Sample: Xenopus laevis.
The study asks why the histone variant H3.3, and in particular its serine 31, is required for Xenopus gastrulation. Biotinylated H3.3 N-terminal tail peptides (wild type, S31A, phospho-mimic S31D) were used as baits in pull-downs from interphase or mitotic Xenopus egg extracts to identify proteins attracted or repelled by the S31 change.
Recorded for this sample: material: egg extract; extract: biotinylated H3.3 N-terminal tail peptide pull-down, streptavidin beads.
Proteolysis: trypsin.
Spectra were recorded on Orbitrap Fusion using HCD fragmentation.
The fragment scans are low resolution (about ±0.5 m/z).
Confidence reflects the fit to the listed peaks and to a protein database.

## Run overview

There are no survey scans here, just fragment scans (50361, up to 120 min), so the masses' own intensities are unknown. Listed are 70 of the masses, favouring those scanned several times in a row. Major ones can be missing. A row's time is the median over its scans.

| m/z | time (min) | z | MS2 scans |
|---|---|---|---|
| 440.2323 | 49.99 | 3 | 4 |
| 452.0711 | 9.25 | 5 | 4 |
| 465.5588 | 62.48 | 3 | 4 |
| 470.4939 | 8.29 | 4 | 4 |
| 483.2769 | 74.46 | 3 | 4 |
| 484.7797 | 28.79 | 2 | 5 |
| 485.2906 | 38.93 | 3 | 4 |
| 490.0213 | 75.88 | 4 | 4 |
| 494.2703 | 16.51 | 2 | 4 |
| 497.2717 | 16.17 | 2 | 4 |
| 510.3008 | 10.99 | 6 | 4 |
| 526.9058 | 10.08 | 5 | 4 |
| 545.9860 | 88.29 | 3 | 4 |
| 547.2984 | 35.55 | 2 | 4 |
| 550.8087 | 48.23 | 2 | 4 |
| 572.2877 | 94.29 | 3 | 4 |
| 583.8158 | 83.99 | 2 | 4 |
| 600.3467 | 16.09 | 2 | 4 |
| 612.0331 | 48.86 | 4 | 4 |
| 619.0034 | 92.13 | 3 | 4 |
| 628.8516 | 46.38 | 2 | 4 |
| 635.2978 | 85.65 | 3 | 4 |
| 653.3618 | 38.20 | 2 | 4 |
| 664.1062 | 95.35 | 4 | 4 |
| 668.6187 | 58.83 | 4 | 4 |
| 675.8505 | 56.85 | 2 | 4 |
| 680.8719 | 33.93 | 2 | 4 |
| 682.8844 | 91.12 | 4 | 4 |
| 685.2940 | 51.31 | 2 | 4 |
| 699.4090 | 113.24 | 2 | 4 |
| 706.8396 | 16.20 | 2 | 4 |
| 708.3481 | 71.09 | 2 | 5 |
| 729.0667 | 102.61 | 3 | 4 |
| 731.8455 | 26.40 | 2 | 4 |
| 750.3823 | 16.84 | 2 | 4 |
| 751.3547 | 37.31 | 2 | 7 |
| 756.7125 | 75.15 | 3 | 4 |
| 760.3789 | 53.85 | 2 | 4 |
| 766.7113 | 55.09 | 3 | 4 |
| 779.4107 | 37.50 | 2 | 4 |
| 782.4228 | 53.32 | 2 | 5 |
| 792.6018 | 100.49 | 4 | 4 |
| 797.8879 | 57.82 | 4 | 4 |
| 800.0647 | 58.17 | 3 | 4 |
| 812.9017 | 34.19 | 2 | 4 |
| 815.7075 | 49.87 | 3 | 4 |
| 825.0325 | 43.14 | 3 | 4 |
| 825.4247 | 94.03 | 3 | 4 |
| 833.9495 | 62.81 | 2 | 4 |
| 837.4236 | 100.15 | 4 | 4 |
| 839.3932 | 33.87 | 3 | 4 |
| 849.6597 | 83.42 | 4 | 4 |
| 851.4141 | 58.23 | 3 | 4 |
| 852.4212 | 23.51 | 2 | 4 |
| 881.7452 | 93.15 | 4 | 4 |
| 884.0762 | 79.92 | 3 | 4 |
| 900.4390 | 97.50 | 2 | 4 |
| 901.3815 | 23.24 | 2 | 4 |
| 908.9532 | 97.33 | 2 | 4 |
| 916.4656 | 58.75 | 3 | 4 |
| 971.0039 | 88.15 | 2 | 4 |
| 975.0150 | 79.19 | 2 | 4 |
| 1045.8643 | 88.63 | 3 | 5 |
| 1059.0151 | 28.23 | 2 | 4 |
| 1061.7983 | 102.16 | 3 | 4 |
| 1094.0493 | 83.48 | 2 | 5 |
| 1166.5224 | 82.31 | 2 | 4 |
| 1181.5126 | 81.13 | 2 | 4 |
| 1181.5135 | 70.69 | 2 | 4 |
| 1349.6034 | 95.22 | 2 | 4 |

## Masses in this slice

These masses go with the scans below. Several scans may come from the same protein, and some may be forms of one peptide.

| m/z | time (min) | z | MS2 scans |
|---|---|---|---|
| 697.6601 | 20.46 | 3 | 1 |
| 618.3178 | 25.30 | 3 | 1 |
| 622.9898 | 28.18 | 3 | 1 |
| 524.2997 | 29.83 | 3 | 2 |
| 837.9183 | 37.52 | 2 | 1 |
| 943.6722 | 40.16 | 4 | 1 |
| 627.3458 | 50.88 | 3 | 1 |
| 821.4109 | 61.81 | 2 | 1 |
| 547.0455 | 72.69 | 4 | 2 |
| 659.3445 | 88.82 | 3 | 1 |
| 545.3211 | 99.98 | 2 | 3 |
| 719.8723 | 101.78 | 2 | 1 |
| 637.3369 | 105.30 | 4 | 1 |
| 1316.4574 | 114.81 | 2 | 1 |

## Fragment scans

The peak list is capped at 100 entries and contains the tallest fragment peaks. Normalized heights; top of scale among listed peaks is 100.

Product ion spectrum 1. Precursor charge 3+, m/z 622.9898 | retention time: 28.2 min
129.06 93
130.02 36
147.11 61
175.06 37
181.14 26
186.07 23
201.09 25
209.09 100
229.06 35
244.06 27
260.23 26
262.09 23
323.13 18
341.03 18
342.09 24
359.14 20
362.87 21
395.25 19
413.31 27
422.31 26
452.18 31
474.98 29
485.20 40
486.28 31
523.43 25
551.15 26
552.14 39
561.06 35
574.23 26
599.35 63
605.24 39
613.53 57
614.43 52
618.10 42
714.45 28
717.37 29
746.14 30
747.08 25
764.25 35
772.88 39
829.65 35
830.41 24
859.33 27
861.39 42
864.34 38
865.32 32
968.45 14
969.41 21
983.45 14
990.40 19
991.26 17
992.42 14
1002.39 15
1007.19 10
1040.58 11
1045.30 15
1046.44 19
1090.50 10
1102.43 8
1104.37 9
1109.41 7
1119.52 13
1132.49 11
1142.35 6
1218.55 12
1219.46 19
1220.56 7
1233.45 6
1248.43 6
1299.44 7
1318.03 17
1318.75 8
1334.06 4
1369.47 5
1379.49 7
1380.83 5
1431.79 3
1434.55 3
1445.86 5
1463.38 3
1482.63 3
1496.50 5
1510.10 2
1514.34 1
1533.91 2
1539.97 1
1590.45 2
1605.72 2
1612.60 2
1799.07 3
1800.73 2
Best match: AHNVQVDLEKTQDELK
Match confidence: secure, 99%
Source protein: Moesin isoform X1 (msn.S, A0A1L8F270)
Ion assignments: y1-18 (129.06), y1 (147.11), a2 (181.14), b2 (209.09), y2 (260.23), b3 (323.13), b4 (422.31), y9(2+) (552.14), y15(3+) (599.35), b11(2+) (618.10), y12-18(2+) (714.45), b7 (764.25), y13(2+) (772.88), y14(2+) (829.65), b8-18 (859.33), y7 (861.39), y8 (990.40), y10 (1218.55), y12 (1445.86)

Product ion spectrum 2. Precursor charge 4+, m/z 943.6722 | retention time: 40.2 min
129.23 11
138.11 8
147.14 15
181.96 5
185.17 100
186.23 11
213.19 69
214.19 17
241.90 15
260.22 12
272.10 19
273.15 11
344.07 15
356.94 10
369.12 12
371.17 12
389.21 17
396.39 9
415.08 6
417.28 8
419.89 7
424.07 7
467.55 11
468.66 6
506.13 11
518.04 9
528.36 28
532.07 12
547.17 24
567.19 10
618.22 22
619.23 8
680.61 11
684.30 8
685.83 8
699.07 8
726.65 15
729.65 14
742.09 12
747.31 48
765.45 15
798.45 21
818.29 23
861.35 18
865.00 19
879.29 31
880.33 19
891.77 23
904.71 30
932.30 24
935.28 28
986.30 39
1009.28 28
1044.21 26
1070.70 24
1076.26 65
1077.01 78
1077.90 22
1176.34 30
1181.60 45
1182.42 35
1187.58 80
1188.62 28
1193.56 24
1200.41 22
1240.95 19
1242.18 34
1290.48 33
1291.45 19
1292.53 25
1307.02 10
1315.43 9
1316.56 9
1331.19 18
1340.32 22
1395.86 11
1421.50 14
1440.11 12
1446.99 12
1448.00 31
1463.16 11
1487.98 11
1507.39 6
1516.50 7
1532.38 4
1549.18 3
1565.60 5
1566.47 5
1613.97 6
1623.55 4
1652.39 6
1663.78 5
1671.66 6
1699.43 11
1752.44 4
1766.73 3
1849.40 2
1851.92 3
Best match: LVMTTPHVSEPVHGENEHDDEQDENNAEASAELK
Match confidence: secure, 99%
Source protein: a variant or close relative of Moesin isoform X1 (msn.S, A0A1L8F270)
Ion assignments: y1 (147.14), a2 (185.17), b2 (213.19), y2 (260.22), b3 (344.07), y3-18 (371.17), y3 (389.21), y5 (547.17), y6 (618.22), y6 iso1 (619.23), y7 (747.31), y8 (818.29), b8-18 (861.35), b16(2+) (865.00), b8 (879.29), b8 iso1 (880.33), y9 (932.30), b27(3+) (1009.28), y29(3+) (1076.26), y22(2+) (1240.95), y12 (1290.48), y12 iso1 (1291.45), y26(2+) (1446.99), y28(2+) (1565.60), y29(2+) (1613.97)

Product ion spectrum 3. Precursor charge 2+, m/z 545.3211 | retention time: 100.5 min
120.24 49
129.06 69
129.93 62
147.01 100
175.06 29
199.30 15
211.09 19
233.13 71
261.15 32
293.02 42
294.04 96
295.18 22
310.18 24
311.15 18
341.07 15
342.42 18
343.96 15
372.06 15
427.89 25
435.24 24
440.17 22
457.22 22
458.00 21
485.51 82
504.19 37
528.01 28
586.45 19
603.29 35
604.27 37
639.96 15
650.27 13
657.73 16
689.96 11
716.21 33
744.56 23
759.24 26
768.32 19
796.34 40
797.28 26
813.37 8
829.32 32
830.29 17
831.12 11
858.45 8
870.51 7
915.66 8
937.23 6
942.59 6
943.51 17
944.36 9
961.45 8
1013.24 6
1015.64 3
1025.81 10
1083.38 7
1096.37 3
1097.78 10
Best match: unassigned

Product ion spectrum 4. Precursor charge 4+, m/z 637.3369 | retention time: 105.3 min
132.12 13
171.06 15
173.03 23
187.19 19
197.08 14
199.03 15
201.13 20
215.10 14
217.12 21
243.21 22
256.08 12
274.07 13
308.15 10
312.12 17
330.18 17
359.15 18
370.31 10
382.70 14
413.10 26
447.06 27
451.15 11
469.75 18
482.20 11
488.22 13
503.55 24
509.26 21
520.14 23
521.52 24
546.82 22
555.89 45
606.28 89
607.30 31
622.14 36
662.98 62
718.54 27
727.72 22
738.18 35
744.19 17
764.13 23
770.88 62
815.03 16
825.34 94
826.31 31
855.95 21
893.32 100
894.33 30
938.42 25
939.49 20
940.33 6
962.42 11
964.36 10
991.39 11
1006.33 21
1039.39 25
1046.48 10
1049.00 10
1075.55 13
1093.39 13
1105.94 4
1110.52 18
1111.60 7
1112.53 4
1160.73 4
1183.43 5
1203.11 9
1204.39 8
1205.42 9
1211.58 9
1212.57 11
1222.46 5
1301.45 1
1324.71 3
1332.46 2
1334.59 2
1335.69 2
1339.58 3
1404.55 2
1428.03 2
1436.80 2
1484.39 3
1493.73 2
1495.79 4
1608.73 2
Best match: NQEHLAAELSELTATISHLEIAR
Match confidence: secure, 99%
Source protein: Moesin isoform X1 (msn.S, A0A1L8F270)
Ion assignments: y3 (359.15), b7(2+) (382.70), y7(2+) (413.10), b8(2+) (447.06), y8(2+) (469.75), y4 (488.22), b9(2+) (503.55), y9(2+) (520.14), y10(2+) (555.89), y11(2+) (606.28), b5 (622.14), y12(2+) (662.98), y13(2+) (727.72), y6 (738.18), b7 (764.13), y14(2+) (770.88), y7 (825.34), y7 iso1 (826.31), b8 (893.32), b8 iso1 (894.33), y8 (938.42), b18-18(2+) (964.36), b9 (1006.33), y9 (1039.39), b10 (1093.39), y10 (1110.52), y10 iso1 (1111.60), b11-18 (1204.39), b11-17 (1205.42), y11 (1211.58), b11 (1222.46), y12 (1324.71), b15 (1608.73)

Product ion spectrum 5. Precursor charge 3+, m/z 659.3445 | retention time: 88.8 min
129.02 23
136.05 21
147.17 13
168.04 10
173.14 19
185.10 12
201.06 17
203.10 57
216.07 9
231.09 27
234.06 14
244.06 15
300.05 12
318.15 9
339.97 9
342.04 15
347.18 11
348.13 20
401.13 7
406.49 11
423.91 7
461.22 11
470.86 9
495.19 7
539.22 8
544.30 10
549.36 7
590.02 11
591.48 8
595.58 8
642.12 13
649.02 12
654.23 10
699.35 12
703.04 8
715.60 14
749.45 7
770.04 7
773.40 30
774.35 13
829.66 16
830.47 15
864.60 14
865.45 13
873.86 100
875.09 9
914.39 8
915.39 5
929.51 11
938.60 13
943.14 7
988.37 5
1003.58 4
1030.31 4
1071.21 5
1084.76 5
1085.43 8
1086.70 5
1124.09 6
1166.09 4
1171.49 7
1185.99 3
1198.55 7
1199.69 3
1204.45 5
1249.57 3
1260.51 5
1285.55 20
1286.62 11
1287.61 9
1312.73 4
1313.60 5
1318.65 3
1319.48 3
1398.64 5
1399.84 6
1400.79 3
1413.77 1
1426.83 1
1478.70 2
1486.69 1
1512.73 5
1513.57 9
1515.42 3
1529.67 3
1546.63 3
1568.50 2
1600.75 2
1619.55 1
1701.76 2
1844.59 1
Best match: TESIDLLTRELEDINSK
Match confidence: secure, 99%
Source protein: Kinesin-like protein KIF15-B (kif15-b, Q498L9)
Ion assignments: y1-18 (129.02), y1 (147.17), a2 (203.10), y2-18 or b4(2+) (216.07), b2 (231.09), y2 (234.06), b3-18 (300.05), b3 (318.15), y3 (348.13), y4 (461.22), b13-18(2+) (749.45), y13(2+) (773.40), y15-18(2+) (864.60), y15(2+) (873.86), y10 (1204.45)

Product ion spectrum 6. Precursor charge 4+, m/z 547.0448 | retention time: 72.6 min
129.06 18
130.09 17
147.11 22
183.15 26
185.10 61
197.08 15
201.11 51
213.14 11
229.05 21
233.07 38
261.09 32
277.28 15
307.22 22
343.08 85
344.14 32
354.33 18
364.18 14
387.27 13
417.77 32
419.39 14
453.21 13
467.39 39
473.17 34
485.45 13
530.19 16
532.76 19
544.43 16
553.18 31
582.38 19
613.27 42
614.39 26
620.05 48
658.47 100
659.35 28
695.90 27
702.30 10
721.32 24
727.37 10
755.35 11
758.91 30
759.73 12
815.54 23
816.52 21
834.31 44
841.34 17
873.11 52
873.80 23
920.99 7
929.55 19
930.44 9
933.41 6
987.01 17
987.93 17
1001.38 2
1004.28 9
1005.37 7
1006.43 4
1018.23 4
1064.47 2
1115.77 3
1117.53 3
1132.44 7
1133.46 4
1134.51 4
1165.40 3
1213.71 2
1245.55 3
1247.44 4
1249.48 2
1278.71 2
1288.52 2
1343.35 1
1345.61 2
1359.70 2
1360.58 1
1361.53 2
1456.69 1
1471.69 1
Best match: VLDLDLFREDKGGNPELVR
Match confidence: secure, 99%
Source protein: Serine--tRNA ligase, cytoplasmic (sars1.S, A0A1L8H748)
Ion assignments: a2 (185.10), b2 (213.14), y5(2+) (307.22), y6(2+) (364.18), y3 (387.27), y9(2+) (485.45), y15(3+) (582.38), y5 (613.27), y16(3+) (620.05), y17(3+) (658.47), y6 (727.37), y13(2+) (758.91), y14(2+) (815.54), y8 (841.34), y15(2+) (873.11), y16(2+) (929.55), y17(2+) (987.01), y11 (1213.71)

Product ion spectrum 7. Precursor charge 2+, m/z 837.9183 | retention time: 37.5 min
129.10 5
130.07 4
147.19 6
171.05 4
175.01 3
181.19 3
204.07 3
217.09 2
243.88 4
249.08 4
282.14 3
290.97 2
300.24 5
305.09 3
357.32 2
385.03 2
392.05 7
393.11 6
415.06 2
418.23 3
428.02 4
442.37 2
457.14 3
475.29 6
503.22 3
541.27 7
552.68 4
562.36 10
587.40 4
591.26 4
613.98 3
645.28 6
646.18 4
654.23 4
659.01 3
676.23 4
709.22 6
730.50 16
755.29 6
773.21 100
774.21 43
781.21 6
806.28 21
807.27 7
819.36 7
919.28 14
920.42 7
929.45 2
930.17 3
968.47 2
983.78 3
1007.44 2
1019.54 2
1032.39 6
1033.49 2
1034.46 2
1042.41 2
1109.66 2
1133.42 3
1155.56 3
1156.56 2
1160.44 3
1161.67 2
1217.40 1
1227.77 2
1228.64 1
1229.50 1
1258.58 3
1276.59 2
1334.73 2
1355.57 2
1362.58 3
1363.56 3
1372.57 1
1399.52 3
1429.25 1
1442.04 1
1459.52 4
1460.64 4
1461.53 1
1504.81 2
Best match: NTPSDQLISGAAQSTGK
Match confidence: secure, 99%
Source protein: Rab-like protein 6 isoform X1 (LOC108699873, A0A8J1LQ15)
Ion assignments: y1 (147.19), y2 (204.07), y3 (305.09), y4 (392.05), y5-17 (503.22), y6 (591.26), y7-17 (645.28), y15(2+) (730.50), y9 (806.28), y9 iso1 (807.27), y10 (919.28), y10 iso1 (920.42), y11 (1032.39), y11 iso1 (1033.49), b12 (1155.56), b12 iso1 (1156.56), y12 (1160.44), y13-17 (1258.58), y14 (1362.58), y15 (1459.52), y15 iso1 (1460.64)

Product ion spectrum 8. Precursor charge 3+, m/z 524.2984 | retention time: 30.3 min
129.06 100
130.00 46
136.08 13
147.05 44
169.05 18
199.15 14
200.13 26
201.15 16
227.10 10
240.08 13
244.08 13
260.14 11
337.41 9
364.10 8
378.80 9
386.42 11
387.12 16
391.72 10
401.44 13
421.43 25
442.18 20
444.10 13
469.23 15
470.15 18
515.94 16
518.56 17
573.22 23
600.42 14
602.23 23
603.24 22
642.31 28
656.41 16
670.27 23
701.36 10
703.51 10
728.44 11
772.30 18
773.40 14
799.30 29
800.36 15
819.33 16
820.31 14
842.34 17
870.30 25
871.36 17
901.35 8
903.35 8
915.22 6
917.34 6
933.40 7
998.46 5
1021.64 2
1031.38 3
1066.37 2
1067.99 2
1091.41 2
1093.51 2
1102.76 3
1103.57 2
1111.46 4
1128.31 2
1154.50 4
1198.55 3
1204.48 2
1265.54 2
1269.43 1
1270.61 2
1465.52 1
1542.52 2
Best match: ERLAAEEAKEALLK
Match confidence: secure, 98%
Source protein: Moesin isoform X1 (msn.S, A0A1L8F270)
Ion assignments: y1-18 (129.06), y1 (147.05), b3(2+) (200.13), y2 (260.14), y7(2+) (387.12), a4 or y8-18(2+) (442.18), y4 (444.10), b4 (470.15), y9(2+) (515.94), precursor-18(3+) (518.56), y5 (573.22), b12(2+) (656.41), b6 (670.27), y6 (701.36), y7 (772.30), b7 (799.30), b7 iso1 (800.36), b8 (870.30), b8 iso1 (871.36), y8 (901.35), b9 (998.46), y11-18 (1154.50), b11 (1198.55)

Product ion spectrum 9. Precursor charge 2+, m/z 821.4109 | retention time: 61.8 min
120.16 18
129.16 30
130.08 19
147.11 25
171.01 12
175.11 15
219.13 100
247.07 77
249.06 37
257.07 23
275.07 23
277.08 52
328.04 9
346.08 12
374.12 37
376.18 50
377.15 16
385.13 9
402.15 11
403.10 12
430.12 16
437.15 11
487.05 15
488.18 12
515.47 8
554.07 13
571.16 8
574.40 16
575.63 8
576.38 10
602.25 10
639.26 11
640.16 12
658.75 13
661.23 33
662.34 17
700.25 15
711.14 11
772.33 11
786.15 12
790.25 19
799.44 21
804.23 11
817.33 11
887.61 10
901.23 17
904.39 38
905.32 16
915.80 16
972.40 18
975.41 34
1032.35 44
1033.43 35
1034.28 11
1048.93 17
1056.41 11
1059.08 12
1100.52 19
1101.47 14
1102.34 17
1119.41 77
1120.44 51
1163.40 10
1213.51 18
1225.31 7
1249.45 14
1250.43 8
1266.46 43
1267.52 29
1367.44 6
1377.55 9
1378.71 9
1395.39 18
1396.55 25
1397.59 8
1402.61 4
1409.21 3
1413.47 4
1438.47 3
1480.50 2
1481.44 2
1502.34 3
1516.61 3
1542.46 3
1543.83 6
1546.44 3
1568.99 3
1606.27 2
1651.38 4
Best match: VFEFSGANESSLVQK
Match confidence: secure, 99%
Source protein: Thioredoxin (LOC100037235, A2VDE6)
Ion assignments: immonium F (120.16), y1-18 or y2-18(2+) (129.16), y1 (147.11), a2 (219.13), b2 (247.07), y2-18 (257.07), y2 (275.07), y3 (374.12), b3 (376.18), b3 iso1 (377.15), y4 (487.05), y5 (574.40), a6 (639.26), y6 (661.23), y6 iso1 (662.34), y7-18 or y14(2+) (772.33), y7 (790.25), y8 (904.39), y8 iso1 (905.32), y9 (975.41), y10 (1032.35), y10 iso1 (1033.43), y11-17 (1102.34), y11 (1119.41), y11 iso1 (1120.44), y12-17 (1249.45), y12 (1266.46), y12 iso1 (1267.52), b13 (1367.44), y13-18 (1377.55), y13 (1395.39), y14 (1542.46)

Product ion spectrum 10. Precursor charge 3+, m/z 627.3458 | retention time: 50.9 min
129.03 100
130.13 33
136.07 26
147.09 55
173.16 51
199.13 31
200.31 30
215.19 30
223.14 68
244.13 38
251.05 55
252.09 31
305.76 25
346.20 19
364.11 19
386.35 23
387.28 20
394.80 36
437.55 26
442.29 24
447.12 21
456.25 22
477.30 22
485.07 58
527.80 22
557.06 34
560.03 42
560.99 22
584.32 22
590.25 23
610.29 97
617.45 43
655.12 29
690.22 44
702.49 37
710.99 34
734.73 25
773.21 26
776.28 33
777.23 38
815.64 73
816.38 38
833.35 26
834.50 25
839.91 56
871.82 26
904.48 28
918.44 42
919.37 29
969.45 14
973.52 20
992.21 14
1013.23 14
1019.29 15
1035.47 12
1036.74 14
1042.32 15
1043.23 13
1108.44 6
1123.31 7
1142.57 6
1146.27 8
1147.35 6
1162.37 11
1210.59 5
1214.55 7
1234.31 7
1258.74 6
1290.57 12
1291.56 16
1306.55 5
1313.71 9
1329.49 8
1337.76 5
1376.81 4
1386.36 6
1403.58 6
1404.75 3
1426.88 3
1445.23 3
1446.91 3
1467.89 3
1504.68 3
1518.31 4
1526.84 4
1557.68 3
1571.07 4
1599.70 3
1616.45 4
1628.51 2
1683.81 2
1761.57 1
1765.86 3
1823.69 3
Best match: HLLLLGSELANARDETK
Match confidence: secure, 99%
Source protein: Moesin isoform X1 (msn.S, A0A1L8F270)
Ion assignments: y1-18 (129.03), y1 (147.09), a2 (223.14), b2 (251.05), b3-18 (346.20), b3 (364.11), b4 (477.30), b5 (590.25), y11(2+) (617.45), y13(2+) (702.49), y15(2+) (815.64), y7 (833.35), y16(2+) (871.82), y8 (904.48), b12-18 (1214.55), y12 (1290.57), y13 (1403.58), y13 iso1 (1404.75)

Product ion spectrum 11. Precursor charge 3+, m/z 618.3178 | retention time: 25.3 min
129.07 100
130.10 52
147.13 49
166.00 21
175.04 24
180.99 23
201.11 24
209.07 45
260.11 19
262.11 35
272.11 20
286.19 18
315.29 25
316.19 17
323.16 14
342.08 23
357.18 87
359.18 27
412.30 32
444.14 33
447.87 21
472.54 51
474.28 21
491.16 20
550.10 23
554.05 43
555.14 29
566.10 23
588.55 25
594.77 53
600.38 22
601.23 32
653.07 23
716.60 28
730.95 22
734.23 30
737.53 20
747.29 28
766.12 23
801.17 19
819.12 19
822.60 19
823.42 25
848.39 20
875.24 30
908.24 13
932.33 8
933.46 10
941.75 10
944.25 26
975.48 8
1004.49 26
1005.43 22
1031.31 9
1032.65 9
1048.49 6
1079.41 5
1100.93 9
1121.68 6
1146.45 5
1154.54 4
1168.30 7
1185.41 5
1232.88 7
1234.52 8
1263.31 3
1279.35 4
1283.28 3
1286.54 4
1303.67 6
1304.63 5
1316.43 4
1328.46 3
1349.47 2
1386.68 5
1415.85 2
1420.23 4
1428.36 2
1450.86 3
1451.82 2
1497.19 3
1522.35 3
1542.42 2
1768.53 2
Best match: AHNVQADLEKTQEELK
Match confidence: secure, 99%
Source protein: a variant or close relative of Moesin isoform X1 (msn.S, A0A1L8F270)
Ion assignments: y1-18 (129.07), y1 (147.13), a2 (180.99), b2 (209.07), y2 (260.11), b3 (323.16), b10(2+) (554.05), y15(3+) (594.77), y12(2+) (716.60), y6 (747.29), y13(2+) (766.12), y14(2+) (823.42), y8 (1004.49), y8 iso1 (1005.43), y11-17 (1286.54), y11 (1303.67), y11 iso1 (1304.63)

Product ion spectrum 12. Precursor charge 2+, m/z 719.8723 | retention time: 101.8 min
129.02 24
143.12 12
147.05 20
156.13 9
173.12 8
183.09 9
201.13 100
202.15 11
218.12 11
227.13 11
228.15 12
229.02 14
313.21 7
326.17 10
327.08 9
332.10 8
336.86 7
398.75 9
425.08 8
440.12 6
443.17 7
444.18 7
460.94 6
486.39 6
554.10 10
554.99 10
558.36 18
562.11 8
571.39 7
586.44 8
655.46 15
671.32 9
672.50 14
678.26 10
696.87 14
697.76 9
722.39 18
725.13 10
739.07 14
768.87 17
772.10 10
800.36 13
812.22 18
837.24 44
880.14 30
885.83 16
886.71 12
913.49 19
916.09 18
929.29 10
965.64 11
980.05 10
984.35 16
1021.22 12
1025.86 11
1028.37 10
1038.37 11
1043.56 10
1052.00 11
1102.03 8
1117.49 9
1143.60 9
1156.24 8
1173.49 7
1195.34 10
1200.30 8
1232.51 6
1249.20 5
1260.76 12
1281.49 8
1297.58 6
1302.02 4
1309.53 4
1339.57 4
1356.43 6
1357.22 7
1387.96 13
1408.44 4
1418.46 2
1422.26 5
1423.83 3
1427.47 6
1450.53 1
Best match: no reliable match

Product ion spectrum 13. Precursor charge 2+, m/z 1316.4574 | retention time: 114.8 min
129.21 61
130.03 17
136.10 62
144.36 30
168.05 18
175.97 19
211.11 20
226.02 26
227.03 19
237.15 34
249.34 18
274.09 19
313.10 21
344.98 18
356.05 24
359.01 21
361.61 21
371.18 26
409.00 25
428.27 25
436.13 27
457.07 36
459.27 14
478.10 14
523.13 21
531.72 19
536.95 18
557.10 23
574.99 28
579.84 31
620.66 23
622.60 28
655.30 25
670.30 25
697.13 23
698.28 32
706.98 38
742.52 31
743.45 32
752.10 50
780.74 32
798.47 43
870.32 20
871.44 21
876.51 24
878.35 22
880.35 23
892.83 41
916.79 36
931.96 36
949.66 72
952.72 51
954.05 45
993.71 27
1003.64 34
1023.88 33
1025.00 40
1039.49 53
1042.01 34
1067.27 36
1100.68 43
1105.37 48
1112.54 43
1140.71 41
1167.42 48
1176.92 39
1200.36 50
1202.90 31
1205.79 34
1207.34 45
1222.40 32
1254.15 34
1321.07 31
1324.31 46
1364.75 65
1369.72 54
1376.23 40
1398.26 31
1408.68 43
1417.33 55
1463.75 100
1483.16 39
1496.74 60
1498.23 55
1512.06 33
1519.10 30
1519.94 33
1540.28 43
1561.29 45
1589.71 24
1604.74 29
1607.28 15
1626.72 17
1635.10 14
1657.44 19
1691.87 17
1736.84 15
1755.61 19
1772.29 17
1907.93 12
Best match: no confident match

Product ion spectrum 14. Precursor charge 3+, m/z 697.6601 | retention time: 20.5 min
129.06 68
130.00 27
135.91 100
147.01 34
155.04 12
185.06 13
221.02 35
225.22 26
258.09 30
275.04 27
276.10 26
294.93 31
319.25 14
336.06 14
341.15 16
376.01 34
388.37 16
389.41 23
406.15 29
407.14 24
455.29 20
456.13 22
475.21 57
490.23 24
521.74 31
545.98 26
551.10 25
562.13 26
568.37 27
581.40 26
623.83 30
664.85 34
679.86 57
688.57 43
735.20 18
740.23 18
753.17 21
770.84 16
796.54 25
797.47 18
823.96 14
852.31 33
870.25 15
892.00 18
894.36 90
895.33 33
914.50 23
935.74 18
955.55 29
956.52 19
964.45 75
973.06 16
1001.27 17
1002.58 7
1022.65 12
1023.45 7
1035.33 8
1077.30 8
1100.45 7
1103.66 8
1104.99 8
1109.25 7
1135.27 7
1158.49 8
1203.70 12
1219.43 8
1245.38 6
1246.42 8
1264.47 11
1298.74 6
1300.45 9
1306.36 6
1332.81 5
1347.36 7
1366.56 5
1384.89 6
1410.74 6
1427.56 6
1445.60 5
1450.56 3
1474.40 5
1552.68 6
Best match: YGDYNKEAQKPDYLSGDK
Match confidence: secure, 99%
Source protein: Moesin isoform X1 (msn.S, A0A1L8F270)
Ion assignments: y1-18 (129.06), immonium Y (135.91), y1 (147.01), b2 (221.02), y3 (319.25), b3 (336.06), y4 (406.15), y13(2+) (740.23), b7-18 (852.31), b7 (870.25), y8 (894.36), y8 iso1 (895.33), y16(2+) (935.74), y17-18(2+) (955.55), y17(2+) (964.45), b17(2+) (973.06), y9 (1022.65), y9 iso1 (1023.45)

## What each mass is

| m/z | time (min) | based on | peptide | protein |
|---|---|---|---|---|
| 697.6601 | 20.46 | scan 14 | YGDYNKEAQKPDYLSGDK | msn.S |
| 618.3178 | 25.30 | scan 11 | AHNVQADLEKTQEELK | a variant or close relative of msn.S |
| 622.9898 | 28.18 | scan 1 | AHNVQVDLEKTQDELK | msn.S |
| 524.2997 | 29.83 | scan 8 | ERLAAEEAKEALLK | msn.S |
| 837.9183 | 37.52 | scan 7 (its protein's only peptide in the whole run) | NTPSDQLISGAAQSTGK | Rab-like protein 6 isoform X1 (A0A8J1LQ15) (rests on one peptide) |
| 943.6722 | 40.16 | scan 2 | LVMTTPHVSEPVHGENEHDDEQDENNAEASAELK | a variant or close relative of msn.S |
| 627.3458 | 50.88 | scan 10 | HLLLLGSELANARDETK | msn.S |
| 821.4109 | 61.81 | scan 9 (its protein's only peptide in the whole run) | VFEFSGANESSLVQK | Thioredoxin (A2VDE6) (rests on one peptide) |
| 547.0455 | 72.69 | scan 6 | VLDLDLFREDKGGNPELVR | sars1.S |
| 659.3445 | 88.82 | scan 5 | TESIDLLTRELEDINSK | kif15-b |
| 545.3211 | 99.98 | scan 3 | unassigned | - |
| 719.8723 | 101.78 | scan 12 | unassigned | - |
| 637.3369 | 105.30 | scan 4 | NQEHLAAELSELTATISHLEIAR | msn.S |
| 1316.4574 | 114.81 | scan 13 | unassigned | - |

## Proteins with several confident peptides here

- Scans 1, 2, 4, 8, 10, 11 and 14: 7 peptides of Moesin isoform X1 (msn.S, A0A1L8F270) or of its close relatives.